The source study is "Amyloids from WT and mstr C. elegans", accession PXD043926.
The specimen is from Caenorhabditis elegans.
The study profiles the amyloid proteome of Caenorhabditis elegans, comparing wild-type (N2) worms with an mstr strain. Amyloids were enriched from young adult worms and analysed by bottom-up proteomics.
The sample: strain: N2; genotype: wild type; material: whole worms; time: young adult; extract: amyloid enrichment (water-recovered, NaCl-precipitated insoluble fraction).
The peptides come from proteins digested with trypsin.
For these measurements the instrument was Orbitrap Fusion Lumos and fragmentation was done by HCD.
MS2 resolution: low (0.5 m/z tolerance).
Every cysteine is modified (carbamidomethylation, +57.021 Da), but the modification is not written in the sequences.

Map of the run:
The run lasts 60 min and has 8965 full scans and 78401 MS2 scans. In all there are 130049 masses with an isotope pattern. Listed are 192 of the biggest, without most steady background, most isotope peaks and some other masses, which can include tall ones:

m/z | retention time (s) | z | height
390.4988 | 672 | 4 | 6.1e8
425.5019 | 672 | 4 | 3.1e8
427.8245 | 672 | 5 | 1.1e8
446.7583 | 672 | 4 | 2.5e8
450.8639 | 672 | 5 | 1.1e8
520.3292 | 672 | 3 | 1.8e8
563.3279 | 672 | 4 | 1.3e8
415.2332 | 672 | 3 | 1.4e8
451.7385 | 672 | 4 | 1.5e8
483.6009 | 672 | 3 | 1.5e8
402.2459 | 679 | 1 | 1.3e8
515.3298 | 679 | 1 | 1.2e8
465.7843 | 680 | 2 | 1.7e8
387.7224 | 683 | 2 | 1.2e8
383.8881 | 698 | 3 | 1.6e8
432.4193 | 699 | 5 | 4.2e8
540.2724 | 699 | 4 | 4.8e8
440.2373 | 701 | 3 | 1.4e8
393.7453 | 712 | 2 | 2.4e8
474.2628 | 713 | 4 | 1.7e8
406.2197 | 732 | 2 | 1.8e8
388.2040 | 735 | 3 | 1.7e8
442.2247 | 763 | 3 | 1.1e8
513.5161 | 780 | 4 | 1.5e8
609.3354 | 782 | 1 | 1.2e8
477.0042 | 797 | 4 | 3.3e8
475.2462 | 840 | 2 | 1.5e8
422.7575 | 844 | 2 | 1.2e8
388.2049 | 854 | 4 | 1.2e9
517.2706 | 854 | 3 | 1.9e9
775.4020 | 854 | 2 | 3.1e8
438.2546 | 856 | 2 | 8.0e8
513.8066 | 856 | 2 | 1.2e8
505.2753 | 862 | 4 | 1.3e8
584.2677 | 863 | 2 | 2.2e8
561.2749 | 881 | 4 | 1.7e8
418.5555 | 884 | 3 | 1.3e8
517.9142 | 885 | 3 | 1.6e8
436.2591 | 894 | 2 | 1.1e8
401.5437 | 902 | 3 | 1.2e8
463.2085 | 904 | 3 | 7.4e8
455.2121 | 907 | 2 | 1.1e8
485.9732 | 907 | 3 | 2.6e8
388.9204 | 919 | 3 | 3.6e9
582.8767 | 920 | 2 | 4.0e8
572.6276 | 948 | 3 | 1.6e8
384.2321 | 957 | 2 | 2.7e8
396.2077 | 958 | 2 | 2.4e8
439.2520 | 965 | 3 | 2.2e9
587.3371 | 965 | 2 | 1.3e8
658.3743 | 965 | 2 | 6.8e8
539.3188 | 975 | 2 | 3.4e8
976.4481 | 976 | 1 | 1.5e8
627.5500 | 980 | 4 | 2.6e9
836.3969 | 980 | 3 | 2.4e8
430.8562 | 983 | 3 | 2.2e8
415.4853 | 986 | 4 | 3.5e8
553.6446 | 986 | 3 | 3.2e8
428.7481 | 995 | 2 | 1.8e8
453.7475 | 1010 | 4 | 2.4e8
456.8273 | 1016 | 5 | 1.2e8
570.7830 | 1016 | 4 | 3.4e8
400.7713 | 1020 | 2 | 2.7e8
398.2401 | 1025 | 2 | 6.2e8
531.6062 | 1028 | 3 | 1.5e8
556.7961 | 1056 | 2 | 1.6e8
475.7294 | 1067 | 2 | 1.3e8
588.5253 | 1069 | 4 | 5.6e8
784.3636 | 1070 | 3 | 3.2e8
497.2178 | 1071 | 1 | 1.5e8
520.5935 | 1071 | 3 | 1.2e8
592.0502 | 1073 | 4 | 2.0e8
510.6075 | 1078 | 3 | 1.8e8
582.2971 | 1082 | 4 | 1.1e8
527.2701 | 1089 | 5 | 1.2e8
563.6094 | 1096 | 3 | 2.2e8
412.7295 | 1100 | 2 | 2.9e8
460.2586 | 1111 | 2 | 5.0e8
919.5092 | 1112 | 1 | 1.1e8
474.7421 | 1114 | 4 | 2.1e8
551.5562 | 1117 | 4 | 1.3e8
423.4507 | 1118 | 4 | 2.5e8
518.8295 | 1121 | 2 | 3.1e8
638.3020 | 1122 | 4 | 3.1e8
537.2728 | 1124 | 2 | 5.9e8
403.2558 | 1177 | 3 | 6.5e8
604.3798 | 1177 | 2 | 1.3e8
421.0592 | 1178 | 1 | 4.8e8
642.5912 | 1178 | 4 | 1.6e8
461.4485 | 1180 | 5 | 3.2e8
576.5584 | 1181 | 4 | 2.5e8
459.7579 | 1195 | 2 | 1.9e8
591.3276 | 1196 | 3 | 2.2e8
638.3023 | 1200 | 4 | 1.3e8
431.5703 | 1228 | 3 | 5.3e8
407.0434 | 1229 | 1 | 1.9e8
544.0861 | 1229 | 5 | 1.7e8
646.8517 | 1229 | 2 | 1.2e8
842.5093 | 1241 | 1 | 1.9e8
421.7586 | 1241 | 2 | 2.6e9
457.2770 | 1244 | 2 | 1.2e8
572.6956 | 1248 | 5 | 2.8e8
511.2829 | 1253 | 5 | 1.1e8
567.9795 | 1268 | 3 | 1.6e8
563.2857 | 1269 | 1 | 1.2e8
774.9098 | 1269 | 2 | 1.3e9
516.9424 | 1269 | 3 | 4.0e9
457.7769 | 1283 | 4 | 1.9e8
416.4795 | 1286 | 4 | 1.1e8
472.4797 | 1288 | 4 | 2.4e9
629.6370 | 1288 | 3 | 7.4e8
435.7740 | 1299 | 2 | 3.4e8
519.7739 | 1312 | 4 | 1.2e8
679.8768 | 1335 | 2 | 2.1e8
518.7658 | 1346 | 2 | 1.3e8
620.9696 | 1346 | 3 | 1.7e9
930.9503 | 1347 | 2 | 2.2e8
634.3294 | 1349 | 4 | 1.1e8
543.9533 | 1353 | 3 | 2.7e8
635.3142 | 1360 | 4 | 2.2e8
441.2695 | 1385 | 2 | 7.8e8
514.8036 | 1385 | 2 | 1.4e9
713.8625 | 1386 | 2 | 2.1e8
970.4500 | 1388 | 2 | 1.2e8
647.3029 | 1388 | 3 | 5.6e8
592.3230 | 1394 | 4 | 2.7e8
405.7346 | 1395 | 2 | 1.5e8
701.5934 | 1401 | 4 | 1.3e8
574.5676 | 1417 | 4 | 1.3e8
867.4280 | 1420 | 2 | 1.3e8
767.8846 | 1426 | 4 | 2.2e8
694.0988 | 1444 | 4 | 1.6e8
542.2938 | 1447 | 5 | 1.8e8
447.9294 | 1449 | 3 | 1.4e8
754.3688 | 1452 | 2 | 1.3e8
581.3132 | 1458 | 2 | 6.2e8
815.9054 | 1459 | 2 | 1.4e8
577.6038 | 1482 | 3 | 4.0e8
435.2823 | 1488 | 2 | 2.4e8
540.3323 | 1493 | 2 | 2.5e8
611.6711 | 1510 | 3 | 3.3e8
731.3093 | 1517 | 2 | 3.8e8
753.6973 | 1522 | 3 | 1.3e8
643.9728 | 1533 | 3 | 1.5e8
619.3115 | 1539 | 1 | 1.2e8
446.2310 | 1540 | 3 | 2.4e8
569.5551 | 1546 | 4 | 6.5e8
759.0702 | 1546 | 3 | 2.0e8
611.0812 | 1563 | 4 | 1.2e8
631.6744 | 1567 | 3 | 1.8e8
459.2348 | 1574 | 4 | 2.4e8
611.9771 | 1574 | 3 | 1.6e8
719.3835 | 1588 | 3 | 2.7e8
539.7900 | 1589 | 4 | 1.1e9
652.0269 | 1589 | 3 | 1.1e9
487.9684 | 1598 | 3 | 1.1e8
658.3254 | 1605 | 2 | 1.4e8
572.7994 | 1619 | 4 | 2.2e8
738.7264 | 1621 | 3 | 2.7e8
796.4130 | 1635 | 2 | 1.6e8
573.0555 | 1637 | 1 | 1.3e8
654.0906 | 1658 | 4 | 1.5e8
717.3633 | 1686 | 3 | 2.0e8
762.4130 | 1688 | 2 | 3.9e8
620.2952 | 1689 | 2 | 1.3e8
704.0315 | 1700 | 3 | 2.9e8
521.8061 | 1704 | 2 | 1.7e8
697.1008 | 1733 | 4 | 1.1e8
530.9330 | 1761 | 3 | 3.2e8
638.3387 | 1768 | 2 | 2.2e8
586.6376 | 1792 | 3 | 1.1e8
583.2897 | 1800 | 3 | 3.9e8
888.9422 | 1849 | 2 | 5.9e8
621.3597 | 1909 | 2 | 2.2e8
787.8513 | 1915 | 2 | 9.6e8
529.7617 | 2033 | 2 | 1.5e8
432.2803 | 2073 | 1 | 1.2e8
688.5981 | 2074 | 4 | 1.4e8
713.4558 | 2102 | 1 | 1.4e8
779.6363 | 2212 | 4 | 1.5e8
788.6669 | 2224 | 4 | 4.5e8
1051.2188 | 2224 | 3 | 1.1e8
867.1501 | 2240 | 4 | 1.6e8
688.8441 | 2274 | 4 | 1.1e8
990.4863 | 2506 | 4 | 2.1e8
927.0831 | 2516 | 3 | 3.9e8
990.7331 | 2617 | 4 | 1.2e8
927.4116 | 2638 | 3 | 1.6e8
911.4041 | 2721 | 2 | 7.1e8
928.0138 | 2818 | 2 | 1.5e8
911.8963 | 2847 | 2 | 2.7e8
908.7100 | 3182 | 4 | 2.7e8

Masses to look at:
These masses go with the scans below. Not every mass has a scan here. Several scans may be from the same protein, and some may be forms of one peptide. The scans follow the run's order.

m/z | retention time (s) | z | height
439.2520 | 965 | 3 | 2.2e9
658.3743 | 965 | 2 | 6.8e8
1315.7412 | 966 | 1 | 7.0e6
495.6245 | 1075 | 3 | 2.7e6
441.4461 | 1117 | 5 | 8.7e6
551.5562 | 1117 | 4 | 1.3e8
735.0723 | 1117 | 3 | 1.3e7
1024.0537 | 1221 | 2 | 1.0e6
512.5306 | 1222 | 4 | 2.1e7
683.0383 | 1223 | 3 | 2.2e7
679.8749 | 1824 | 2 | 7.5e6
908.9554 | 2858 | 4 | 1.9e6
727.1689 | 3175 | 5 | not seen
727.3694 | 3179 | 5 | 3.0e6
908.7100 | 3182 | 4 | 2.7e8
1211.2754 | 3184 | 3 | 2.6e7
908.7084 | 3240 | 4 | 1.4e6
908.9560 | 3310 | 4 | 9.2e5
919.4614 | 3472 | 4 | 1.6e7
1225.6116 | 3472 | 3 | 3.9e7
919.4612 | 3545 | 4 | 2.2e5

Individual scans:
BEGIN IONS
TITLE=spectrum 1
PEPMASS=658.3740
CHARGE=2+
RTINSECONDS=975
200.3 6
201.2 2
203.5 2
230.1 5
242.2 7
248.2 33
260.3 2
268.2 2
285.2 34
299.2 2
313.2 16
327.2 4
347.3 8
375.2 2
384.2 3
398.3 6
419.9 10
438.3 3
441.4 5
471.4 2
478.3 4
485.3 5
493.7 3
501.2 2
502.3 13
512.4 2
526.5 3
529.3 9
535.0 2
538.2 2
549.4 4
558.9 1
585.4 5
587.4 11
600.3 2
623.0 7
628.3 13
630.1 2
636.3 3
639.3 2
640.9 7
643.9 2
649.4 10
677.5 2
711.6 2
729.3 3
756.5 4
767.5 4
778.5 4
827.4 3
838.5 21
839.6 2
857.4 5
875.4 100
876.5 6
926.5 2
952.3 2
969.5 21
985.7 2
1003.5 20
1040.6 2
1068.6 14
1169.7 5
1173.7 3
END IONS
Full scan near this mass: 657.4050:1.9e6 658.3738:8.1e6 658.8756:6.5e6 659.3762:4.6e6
Possible sequences:
- AAGLKPTQAMVTK 99%
Source protein: Myosin, essential light chain (mlc-3, P53014)
Peak labels: 248.2: y2, 347.3: y3, 478.3: y4, 549.4: y5, 677.5: y6, 778.5: y7, 875.4: y8, 438.3: y8++, 1003.5: y9, 502.3: y9++, 1173.7: y11, 587.4: y11++, 623.0: y12++, 313.2: b4, 441.4: b5, 538.2: b6, 767.5: b8, 838.5: b9, 419.9: b9++, 969.5: b10, 1068.6: b11, 1169.7: b12, 230.1: y2-H2O, 857.4: y8-H2O, 285.2: a4, 1040.6: a11, 649.4: precursor-H2O++, 839.6: b9 isotope, 876.5: y8 isotope

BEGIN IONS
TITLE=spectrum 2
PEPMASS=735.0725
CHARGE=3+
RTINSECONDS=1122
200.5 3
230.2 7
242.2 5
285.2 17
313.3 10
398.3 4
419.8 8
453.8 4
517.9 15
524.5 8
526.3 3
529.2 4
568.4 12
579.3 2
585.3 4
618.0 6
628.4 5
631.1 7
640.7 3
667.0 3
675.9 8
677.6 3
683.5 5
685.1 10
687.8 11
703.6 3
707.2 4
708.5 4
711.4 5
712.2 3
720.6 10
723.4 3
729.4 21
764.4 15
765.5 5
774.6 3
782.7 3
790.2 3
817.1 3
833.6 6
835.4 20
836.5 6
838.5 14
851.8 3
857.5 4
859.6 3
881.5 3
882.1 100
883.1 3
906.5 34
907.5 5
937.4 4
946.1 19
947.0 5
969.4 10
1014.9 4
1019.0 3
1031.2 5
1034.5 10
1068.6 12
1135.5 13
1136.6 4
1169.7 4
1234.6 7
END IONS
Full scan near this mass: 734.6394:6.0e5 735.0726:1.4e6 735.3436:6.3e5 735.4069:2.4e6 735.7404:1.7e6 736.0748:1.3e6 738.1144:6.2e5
Against scan 1, the neutral mass is about 887.46 Da heavier. Shared peaks include that scan's b4, b9, b9++, b10, b11 and b12. Moved by the same mass, divided by the ion's charge: scan 1's y2 to 1135.5 (y10 here), y3 to 1234.6 (y11 here), y8++ to 882.1 (y16++ here), y9++ to 946.1 (y17++ here), y11++ to 1031.2 (y19++ here).
Possible sequences:
- AAGLKPTQAMVTKAAGQEFKR 99%
Source protein: Myosin, essential light chain (mlc-3, P53014)
Peak labels: 579.3: y4, 764.4: y6, 835.4: y7, 906.5: y8, 1034.5: y9, 517.9: y9++, 1135.5: y10, 568.4: y10++, 1234.6: y11, 618.0: y11++, 683.5: y12++, 833.6: y15++, 882.1: y16++, 946.1: y17++, 1031.2: y19++, 687.8: y19+++, 313.3: b4, 838.5: b9, 419.8: b9++, 969.4: b10, 1068.6: b11, 1169.7: b12, 685.1: b14++, 720.6: b15++, 675.9: b14-H2O++, 285.2: y2-H2O or a4, 729.4: precursor-H2O+++, 765.5: y6 isotope, 836.5: y7 isotope, 907.5: y8 isotope, 1136.6: y10 isotope

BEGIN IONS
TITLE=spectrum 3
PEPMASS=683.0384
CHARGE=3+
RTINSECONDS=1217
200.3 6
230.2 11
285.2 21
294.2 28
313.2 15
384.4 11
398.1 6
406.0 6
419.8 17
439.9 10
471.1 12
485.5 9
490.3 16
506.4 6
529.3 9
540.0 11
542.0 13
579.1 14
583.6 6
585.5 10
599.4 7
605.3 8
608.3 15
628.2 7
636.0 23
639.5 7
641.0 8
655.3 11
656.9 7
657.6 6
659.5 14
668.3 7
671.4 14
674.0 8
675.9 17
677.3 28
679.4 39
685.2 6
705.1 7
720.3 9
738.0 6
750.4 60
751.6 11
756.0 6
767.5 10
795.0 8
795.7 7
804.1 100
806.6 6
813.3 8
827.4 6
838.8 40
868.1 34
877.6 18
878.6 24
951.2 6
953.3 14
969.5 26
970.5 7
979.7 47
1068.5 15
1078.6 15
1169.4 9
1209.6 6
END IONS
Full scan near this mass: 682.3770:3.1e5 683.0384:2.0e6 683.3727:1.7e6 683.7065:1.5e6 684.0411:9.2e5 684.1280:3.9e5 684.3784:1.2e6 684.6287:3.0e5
Against scan 2, the neutral mass is about 156.10 Da lighter. Shared peaks include scan 2's b4, b9, b9++, b10, b11, b14++ and b15++. Moved by the same mass, divided by the ion's charge: scan 2's y6 to 608.3 (y5 here), y7 to 679.4 (y6 here), y8 to 750.4 (y7 here), y9 to 878.6 (y8 here), y9++ to 439.9 (y8++ here).
Possible sequences:
- AAGLKPTQAMVTKAAGQEFK 99%
Source protein: Myosin, essential light chain (mlc-3, P53014)
Peak labels: 294.2: y2, 608.3: y5, 679.4: y6, 750.4: y7, 878.6: y8, 439.9: y8++, 979.7: y9, 490.3: y9++, 1078.6: y10, 540.0: y10++, 1209.6: y11, 605.3: y11++, 705.1: y13++, 804.1: y15++, 868.1: y16++, 579.1: y16+++, 953.3: y18++, 636.0: y18+++, 659.5: y19+++, 200.3: b3, 313.2: b4, 639.5: b7, 767.5: b8, 384.4: b8++, 838.8: b9, 419.8: b9++, 969.5: b10, 485.5: b10++, 1068.5: b11, 685.2: b14++, 720.3: b15++, 877.6: b18++, 951.2: b19++, 795.0: y15-H2O++, 675.9: b14-H2O++, 285.2: a4, 585.5: b12++ or b18+++, 677.3: precursor-H2O+++, 751.6: y7 isotope, 970.5: b10 isotope

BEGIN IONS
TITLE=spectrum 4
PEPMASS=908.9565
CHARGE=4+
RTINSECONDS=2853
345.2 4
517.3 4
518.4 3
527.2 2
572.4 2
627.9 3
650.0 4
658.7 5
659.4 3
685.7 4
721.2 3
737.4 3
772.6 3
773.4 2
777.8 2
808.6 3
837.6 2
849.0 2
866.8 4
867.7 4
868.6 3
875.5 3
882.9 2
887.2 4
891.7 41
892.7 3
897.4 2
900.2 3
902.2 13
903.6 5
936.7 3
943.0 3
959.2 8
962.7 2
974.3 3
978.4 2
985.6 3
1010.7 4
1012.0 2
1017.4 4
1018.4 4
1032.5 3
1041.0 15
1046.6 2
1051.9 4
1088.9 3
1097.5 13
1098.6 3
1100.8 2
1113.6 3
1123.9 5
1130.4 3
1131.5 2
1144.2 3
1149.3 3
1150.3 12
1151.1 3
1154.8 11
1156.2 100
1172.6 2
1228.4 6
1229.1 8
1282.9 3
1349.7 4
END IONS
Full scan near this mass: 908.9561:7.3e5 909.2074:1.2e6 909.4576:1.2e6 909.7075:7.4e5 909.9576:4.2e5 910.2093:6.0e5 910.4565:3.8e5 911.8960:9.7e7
Possible sequences:
- APPSQDVLKEIFNLYDEELDGKIDGTQ[Deamidated]VGDVAR 65%
Source protein: Myosin, essential light chain (mlc-3, P53014), if the peptide is right
Peak labels: 345.2: y3, 517.3: y5, 837.6: y16++, 902.2: y17++, 1041.0: y19++, 1097.5: y20++, 1154.8: y21++, 808.6: b8, 1113.6: y11-H2O, 1150.3: b20-H2O++

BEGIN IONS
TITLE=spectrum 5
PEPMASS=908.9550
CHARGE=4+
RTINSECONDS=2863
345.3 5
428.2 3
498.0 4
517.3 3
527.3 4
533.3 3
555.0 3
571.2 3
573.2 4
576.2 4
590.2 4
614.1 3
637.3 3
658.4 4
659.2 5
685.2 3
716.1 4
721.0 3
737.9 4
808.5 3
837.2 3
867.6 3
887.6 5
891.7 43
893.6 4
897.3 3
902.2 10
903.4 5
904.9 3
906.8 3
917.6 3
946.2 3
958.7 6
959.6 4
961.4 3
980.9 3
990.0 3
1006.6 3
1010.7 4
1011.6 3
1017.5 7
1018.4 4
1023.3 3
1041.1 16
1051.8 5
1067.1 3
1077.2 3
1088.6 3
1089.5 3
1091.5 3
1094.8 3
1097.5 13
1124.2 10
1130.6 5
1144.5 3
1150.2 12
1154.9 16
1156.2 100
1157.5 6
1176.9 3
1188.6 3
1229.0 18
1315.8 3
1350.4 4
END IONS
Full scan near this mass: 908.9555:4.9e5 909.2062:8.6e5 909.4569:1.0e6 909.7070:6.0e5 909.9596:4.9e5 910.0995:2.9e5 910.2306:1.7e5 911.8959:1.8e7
Possible sequences:
- APPSQDVLKEIFN[Deamidated]LYDEELDGKIDGTQVGDVAR 55%
- APPSQDVLKEIFNLYDEELDGKIDGTQ[Deamidated]VGDVAR 25%
The doubt is over which residue is modified.
Source protein: Myosin, essential light chain (mlc-3, P53014), if the peptide is right
Peak labels (first sequence): 345.3: y3, 517.3: y5, 1017.5: y10, 1130.6: y11, 1315.8: y13, 1097.5: y20++, 1154.9: y21++, 808.5: b8, 1124.2: b31-H2O+++ or b31-NH3+++, 1018.4: y10 isotope

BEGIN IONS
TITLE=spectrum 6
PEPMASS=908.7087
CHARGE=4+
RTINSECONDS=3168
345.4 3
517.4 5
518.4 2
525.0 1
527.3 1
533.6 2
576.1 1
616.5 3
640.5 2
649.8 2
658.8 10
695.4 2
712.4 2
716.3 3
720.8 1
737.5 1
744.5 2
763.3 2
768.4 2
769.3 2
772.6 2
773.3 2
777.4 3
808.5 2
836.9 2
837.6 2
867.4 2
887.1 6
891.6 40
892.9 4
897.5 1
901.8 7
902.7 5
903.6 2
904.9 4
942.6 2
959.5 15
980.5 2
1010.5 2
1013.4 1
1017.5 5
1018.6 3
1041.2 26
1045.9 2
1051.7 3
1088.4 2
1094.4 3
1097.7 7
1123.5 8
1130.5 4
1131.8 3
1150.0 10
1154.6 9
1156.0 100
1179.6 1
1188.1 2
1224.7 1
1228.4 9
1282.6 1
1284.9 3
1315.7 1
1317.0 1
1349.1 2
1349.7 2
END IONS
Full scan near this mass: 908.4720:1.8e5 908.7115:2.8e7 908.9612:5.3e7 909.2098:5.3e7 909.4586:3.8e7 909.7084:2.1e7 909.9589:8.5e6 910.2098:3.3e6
Possible sequences:
- APPSQDVLKEIFNLYDEELDGKIDGTQVGDVAR 99%
Source protein: Myosin, essential light chain (mlc-3, P53014)
Peak labels: 345.4: y3, 517.4: y5, 616.5: y6, 1017.5: y10, 1130.5: y11, 658.8: y13++, 772.6: y15++, 901.8: y17++, 959.5: y18++, 1349.1: y24++, 808.5: b8, 518.4: y5 isotope, 1018.6: y10 isotope

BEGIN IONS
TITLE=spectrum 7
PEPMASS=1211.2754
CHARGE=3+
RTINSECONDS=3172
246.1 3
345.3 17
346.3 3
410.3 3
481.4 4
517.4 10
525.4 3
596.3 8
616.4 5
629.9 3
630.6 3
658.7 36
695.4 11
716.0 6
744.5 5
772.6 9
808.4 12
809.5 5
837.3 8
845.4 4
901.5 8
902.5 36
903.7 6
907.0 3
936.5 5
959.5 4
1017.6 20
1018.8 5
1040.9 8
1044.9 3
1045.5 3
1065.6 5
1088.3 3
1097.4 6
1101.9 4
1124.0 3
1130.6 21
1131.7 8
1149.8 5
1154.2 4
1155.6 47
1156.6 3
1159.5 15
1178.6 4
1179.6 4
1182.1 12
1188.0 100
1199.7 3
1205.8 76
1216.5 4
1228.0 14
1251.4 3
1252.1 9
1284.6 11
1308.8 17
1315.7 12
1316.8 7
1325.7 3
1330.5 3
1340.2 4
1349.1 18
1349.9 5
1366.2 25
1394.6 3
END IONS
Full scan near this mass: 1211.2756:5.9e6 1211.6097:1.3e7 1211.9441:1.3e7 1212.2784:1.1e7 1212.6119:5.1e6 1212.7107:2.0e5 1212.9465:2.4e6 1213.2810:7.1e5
Same neutral mass as scan 6, at another charge and at about the same time. Shared peaks include that scan's y5, y6, y10, y11, y13++, y15++, y17++ and y24++.
Possible sequences:
- APPSQDVLKEIFNLYDEELDGKIDGTQVGDVAR 99%
Source protein: Myosin, essential light chain (mlc-3, P53014)
Peak labels: 246.1: y2, 345.3: y3, 517.4: y5, 616.4: y6, 744.5: y7, 845.4: y8, 902.5: y9, 1017.6: y10, 1130.6: y11, 629.9: y12++, 1315.7: y13, 658.7: y13++, 716.0: y14++, 772.6: y15++, 901.5: y17++, 1040.9: y19++, 1154.2: y21++, 1228.0: y22++, 1284.6: y23++, 1349.1: y24++, 1155.6: y31+++, 481.4: b5, 596.3: b6, 695.4: b7, 808.4: b8, 936.5: b9, 1065.6: b10, 1325.7: b12, 1159.5: b20++, 907.0: b16-H2O++, 1188.0: b21++ or y32+++, 809.5: b8 isotope, 1018.8: y10 isotope, 1131.7: y11 isotope, 1316.8: y13 isotope

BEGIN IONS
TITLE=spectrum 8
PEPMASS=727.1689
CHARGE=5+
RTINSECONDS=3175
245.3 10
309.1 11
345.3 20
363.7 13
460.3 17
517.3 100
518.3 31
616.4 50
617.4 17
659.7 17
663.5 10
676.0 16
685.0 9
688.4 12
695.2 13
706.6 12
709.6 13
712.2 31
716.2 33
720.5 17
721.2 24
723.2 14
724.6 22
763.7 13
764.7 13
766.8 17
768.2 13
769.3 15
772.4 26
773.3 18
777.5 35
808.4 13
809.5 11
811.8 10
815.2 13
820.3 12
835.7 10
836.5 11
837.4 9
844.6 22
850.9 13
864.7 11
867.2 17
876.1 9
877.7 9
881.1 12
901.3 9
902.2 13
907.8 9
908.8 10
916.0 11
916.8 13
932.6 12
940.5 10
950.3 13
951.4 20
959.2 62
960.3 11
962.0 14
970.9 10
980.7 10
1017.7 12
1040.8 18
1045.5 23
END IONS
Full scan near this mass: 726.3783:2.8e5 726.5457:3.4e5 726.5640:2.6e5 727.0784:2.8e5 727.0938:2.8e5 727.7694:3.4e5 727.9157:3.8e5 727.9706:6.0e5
The same neutral mass as scan 6, at another charge and at about the same time. The peaks in common include scan 6's b8, y3, y5, y6, y10 and y18++.
Possible sequences:
- APPSQDVLKEIFNLYDEELDGKIDGTQVGDVAR 99%
Source protein: Myosin, essential light chain (mlc-3, P53014)
Peak labels: 345.3: y3, 460.3: y4, 517.3: y5, 616.4: y6, 1017.7: y10, 716.2: y14++, 959.2: y18++, 1040.8: y19++, 808.4: b8, 663.5: b12++, 720.5: b13++, 916.0: b16++, 980.7: b17++, 518.3: y5 isotope, 617.4: y6 isotope

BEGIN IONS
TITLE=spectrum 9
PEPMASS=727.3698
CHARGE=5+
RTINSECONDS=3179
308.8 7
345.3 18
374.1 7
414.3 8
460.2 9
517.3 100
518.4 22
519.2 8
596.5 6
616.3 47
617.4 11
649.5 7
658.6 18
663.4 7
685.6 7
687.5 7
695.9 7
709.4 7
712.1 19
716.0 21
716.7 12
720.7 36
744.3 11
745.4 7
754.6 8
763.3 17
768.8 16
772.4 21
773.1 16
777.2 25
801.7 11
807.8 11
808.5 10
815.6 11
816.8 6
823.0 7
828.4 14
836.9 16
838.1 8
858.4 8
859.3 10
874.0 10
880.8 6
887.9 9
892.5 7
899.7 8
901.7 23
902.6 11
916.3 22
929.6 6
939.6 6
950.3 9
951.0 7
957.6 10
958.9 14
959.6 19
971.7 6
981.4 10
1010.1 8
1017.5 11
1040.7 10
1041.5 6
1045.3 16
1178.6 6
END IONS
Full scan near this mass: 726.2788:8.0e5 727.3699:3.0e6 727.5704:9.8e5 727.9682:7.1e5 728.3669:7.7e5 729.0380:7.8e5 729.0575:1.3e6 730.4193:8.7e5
Possible sequences:
- APPSQDVLKEIFNLYDEELDGKIDGTQVGDVAR at M+1 98%
Source protein: Myosin, essential light chain (mlc-3, P53014)
Peak labels: 345.3: y3, 460.2: y4, 517.3: y5, 616.3: y6, 308.8: y6++, 744.3: y7, 1017.5: y10, 658.6: y13++, 716.0: y14++, 772.4: y15++, 836.9: y16++, 901.7: y17++, 958.9: y18++, 1040.7: y19++, 1178.6: b11, 663.4: b12++, 720.7: b13++, 777.2: b14++, 858.4: b15++, 916.3: b16++, 892.5: y17-H2O++, 971.7: b17-H2O++, 1045.3: b18++ or y28-H2O+++, 518.4: y5 isotope, 617.4: y6 isotope, 745.4: y7 isotope

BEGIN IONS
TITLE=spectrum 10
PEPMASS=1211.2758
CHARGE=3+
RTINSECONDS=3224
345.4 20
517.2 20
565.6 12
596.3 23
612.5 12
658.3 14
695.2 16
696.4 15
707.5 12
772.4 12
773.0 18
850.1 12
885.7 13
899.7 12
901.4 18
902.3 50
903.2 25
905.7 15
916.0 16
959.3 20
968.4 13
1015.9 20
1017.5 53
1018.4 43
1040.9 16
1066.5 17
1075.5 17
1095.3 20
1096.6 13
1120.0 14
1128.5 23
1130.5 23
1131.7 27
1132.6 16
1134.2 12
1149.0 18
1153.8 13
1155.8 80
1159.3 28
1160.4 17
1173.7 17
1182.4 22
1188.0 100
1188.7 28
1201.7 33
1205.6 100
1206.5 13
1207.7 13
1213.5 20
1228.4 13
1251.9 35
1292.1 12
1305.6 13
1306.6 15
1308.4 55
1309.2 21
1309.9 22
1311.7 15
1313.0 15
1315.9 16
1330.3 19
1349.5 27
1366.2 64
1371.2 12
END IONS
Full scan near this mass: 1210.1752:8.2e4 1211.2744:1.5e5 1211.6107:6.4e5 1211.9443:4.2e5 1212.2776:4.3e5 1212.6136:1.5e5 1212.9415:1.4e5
The same neutral mass as scan 6, in a different charge state. The peaks in common include that scan's y5, y10, y11, y15++ and y17++.
Possible sequences:
- APPSQDVLKEIFNLYDEELDGKIDGTQVGDVAR 90%
Source protein: Myosin, essential light chain (mlc-3, P53014)
Peak labels: 517.2: y5, 902.3: y9, 1017.5: y10, 1130.5: y11, 772.4: y15++, 901.4: y17++, 899.7: y24+++, 596.3: b6, 695.2: b7, 916.0: b16++, 1159.3: b20++, 1251.9: b22++, 1308.4: b23++, 1188.0: b21++ or y32+++, 1205.6: precursor-H2O+++, 903.2: y9 isotope, 1018.4: y10 isotope

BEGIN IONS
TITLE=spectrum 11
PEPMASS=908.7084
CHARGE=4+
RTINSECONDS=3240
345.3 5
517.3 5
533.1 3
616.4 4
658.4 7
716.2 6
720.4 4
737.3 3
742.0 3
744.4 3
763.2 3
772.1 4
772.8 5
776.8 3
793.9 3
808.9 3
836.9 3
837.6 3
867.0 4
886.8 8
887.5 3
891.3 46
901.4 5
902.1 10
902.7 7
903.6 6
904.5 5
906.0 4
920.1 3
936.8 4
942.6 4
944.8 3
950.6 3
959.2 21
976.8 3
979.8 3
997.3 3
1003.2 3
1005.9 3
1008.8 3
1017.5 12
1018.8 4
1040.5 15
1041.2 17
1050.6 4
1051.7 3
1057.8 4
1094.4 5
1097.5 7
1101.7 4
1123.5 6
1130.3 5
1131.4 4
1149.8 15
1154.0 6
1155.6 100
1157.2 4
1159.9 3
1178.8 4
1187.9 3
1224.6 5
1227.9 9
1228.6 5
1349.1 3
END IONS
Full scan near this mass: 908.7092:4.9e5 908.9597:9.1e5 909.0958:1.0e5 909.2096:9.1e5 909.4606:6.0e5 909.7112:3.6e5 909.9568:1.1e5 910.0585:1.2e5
Same neutral mass as scan 7, at another charge. The peaks in common include that scan's y5, y6, y7, y10, y17++, y19++, y22++ and y31+++.
Possible sequences:
- APPSQDVLKEIFNLYDEELDGKIDGTQVGDVAR 99%
Source protein: Myosin, essential light chain (mlc-3, P53014)
Peak labels: 345.3: y3, 517.3: y5, 616.4: y6, 744.4: y7, 1017.5: y10, 836.9: y16++, 901.4: y17++, 959.2: y18++, 1040.5: y19++, 1227.9: y22++, 1155.6: y31+++, 1101.7: b19++

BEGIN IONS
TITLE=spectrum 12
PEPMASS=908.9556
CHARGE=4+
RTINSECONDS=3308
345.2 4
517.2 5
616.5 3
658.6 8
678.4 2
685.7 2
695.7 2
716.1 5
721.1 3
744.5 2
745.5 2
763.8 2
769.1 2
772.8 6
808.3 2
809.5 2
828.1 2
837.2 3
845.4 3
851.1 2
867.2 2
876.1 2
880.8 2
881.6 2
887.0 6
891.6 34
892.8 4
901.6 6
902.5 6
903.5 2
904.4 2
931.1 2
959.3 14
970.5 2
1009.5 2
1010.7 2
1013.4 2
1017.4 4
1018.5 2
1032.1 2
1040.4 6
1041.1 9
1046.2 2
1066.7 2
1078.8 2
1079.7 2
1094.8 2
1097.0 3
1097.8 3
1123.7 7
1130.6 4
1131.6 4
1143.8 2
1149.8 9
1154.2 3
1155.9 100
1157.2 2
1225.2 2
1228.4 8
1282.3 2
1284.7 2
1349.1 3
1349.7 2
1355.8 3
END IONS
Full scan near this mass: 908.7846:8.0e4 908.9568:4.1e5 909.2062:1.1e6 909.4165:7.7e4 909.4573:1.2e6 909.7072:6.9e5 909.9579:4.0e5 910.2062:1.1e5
Relative to scan 8, this peptide measures about 0.99 Da heavier. Shared peaks include that scan's y3, y5, y10, y18++ and y19++.
Possible sequences:
- APPSQDVLKEIFN[Deamidated]LYDEELDGKIDGTQVGDVAR 70%
- APPSQ[Deamidated]DVLKEIFNLYDEELDGKIDGTQVGDVAR 10%
The doubt is over which residue is modified.
Source protein: Myosin, essential light chain (mlc-3, P53014), if the peptide is right
Peak labels (first sequence): 345.2: y3, 517.2: y5, 845.4: y8, 902.5: y9, 1017.4: y10, 1130.6: y11, 901.6: y17++, 959.3: y18++, 1040.4: y19++, 1228.4: y22++, 1284.7: y23++, 1349.1: y24++, 1155.9: y31+++, 1149.8: y31-H2O+++ or y31-NH3+++, 903.5: y9 isotope, 1018.5: y10 isotope

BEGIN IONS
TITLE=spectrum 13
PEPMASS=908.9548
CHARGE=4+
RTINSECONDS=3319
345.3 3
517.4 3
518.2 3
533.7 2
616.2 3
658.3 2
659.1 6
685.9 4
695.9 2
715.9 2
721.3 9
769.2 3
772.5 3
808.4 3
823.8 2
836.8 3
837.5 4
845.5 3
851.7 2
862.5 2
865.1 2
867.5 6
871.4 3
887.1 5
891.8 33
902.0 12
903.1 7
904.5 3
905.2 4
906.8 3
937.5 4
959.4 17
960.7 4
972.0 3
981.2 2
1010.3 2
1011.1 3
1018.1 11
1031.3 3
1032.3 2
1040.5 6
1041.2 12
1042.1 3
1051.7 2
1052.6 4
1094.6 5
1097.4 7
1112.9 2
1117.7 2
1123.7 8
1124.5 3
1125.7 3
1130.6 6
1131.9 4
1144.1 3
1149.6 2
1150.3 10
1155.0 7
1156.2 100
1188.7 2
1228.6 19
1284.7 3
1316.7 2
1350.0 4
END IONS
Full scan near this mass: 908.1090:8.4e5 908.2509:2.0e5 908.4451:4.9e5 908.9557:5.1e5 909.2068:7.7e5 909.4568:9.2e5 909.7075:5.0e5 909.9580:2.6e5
Compared with scan 8, the neutral mass is about 0.98 Da heavier. The peaks in common include that scan's b8, y3, y5, y6, y18++ and y19++.
Possible sequences:
- APPSQDVLKEIFN[Deamidated]LYDEELDGKIDGTQVGDVAR 65%
- APPSQDVLKEIFNLYDEELDGKIDGTQ[Deamidated]VGDVAR 15%
- APPSQ[Deamidated]DVLKEIFNLYDEELDGKIDGTQVGDVAR 10%
The doubt is over which residue is modified.
Source protein: Myosin, essential light chain (mlc-3, P53014)
Peak labels (first sequence): 345.3: y3, 517.4: y5, 616.2: y6, 845.5: y8, 1130.6: y11, 959.4: y18++, 1040.5: y19++, 1284.7: y23++, 1123.7: y30+++, 808.4: b8, 721.3: b13++, 981.2: b17++

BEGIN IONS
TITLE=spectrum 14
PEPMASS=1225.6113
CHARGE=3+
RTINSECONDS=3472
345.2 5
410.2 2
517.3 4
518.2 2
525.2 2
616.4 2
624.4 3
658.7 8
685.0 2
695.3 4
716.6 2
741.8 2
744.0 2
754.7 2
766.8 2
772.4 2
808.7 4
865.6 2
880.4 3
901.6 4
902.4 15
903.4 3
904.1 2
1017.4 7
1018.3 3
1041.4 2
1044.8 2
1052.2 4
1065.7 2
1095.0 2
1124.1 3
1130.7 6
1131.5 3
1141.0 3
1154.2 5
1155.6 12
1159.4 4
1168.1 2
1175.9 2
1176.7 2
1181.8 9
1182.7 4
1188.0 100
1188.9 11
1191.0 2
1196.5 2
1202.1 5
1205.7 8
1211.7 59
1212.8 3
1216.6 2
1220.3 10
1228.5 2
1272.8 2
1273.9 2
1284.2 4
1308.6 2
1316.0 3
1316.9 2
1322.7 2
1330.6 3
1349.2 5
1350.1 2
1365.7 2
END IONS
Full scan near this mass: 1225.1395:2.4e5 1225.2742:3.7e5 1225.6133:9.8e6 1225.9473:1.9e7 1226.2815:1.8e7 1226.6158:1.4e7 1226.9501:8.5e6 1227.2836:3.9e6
Against scan 8, the neutral mass is about 43.00 Da heavier. The peaks in common include scan 8's y3, y5, y6 and y10.
Possible sequences:
- APPSQDVLK[Carbamyl]EIFNLYDEELDGKIDGTQVGDVAR 75%
Source protein: Myosin, essential light chain (mlc-3, P53014), if the peptide is right
Peak labels: 345.2: y3, 517.3: y5, 616.4: y6, 902.4: y9, 1017.4: y10, 1130.7: y11, 658.7: y13++, 901.6: y17++, 1154.2: y21++, 1284.2: y23++, 695.3: b7, 518.2: y5 isotope, 903.4: y9 isotope, 1018.3: y10 isotope, 1131.5: y11 isotope

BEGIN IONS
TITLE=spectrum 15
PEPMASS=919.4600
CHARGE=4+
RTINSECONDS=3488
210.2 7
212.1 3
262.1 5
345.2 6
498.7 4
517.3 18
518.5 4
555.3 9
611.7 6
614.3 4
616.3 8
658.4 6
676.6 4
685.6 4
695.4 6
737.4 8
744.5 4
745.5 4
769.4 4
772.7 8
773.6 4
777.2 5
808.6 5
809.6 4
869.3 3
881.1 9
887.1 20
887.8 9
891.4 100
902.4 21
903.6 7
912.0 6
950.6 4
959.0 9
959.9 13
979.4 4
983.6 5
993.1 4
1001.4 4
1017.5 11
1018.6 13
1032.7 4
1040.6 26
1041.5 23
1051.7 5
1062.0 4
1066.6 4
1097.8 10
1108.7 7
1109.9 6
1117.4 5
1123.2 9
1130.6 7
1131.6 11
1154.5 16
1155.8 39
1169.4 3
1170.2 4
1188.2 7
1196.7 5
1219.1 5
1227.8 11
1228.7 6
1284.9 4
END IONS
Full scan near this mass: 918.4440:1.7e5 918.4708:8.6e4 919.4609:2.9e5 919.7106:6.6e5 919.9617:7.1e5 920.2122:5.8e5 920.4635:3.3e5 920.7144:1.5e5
Against scan 8, the neutral mass is about 43.00 Da heavier. Shared peaks include that scan's y3, y5, y6, y10, y18++ and y19++.
Possible sequences:
- APPSQDVLK[Carbamyl]EIFNLYDEELDGKIDGTQVGDVAR 85%
Source protein: Myosin, essential light chain (mlc-3, P53014)
Peak labels: 345.2: y3, 517.3: y5, 616.3: y6, 744.5: y7, 902.4: y9, 1017.5: y10, 1130.6: y11, 658.4: y13++, 959.0: y18++, 1040.6: y19++, 1154.5: y21++, 1227.8: y22++, 695.4: b7, 979.4: b9, 555.3: b10++, 1066.6: b18++, 1123.2: b19++, 887.1: b23+++, 1131.6: y30-H2O+++ or y30-NH3+++, 518.5: y5 isotope, 903.6: y9 isotope

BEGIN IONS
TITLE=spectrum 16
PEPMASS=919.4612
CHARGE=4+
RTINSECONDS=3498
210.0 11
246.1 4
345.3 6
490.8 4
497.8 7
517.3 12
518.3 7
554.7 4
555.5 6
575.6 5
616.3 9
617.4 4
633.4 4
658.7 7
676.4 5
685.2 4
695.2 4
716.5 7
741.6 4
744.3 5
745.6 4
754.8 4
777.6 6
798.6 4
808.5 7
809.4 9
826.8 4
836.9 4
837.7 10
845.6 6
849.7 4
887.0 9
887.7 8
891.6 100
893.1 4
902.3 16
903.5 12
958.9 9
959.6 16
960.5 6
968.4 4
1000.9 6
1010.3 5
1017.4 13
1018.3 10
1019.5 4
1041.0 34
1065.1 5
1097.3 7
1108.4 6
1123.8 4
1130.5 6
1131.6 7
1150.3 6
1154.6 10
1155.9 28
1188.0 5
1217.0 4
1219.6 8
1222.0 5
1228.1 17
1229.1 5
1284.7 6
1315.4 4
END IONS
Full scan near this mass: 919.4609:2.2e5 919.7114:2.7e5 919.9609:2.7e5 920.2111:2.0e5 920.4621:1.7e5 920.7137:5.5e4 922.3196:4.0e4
Same precursor as scan 15 and at about the same time. Recurring here: scan 15's y5, y6, y7, y9, y10, y11, y18++ and y19++.
Possible sequences:
- APPSQDVLK[Carbamyl]EIFNLYDEELDGKIDGTQVGDVAR 85%
Source protein: Myosin, essential light chain (mlc-3, P53014)
Peak labels: 246.1: y2, 345.3: y3, 517.3: y5, 616.3: y6, 744.3: y7, 902.3: y9, 1017.4: y10, 1130.5: y11, 836.9: y16++, 958.9: y18++, 1041.0: y19++, 695.2: b7, 808.5: b8, 887.0: b23+++, 617.4: y6 isotope, 1018.3: y10 isotope

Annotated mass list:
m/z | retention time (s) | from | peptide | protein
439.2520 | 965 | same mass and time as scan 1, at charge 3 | AAGLKPTQAMVTK | mlc-3
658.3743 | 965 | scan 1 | AAGLKPTQAMVTK | mlc-3
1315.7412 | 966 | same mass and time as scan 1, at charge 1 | AAGLKPTQAMVTK | mlc-3
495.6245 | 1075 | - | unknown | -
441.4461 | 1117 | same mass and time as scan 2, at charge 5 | AAGLKPTQAMVTKAAGQEFKR | mlc-3
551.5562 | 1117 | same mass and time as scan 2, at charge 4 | AAGLKPTQAMVTKAAGQEFKR | mlc-3
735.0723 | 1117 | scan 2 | AAGLKPTQAMVTKAAGQEFKR | mlc-3
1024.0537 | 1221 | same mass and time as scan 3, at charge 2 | AAGLKPTQAMVTKAAGQEFK | mlc-3
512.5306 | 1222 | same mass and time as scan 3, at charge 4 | AAGLKPTQAMVTKAAGQEFK | mlc-3
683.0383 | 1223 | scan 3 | AAGLKPTQAMVTKAAGQEFK | mlc-3
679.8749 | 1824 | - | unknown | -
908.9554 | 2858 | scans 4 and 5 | APPSQDVLKEIFNLYDEELDGKIDGTQ[Deamidated]VGDVAR (uncertain) | mlc-3, if the peptide is right
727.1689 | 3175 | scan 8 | APPSQDVLKEIFNLYDEELDGKIDGTQVGDVAR | mlc-3
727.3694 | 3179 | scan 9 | APPSQDVLKEIFNLYDEELDGKIDGTQVGDVAR at M+1 | mlc-3
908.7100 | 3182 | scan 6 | APPSQDVLKEIFNLYDEELDGKIDGTQVGDVAR | mlc-3
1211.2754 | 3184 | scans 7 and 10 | APPSQDVLKEIFNLYDEELDGKIDGTQVGDVAR | mlc-3
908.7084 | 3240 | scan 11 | APPSQDVLKEIFNLYDEELDGKIDGTQVGDVAR | mlc-3
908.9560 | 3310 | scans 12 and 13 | APPSQDVLKEIFN[Deamidated]LYDEELDGKIDGTQVGDVAR (uncertain) | mlc-3, if the peptide is right
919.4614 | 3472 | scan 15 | APPSQDVLK[Carbamyl]EIFNLYDEELDGKIDGTQVGDVAR | mlc-3
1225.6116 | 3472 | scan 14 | APPSQDVLK[Carbamyl]EIFNLYDEELDGKIDGTQVGDVAR (uncertain) | mlc-3, if the peptide is right
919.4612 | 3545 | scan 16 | APPSQDVLK[Carbamyl]EIFNLYDEELDGKIDGTQVGDVAR | mlc-3

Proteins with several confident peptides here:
- Scans 1, 2, 3, 6, 7, 8, 9, 10, 11, 13, 15 and 16: 4 peptides of Myosin, essential light chain (mlc-3, P53014). These scans cover residues 2-55 of its 153 residues. Scans 4, 5, 12 and 14 may belong here too.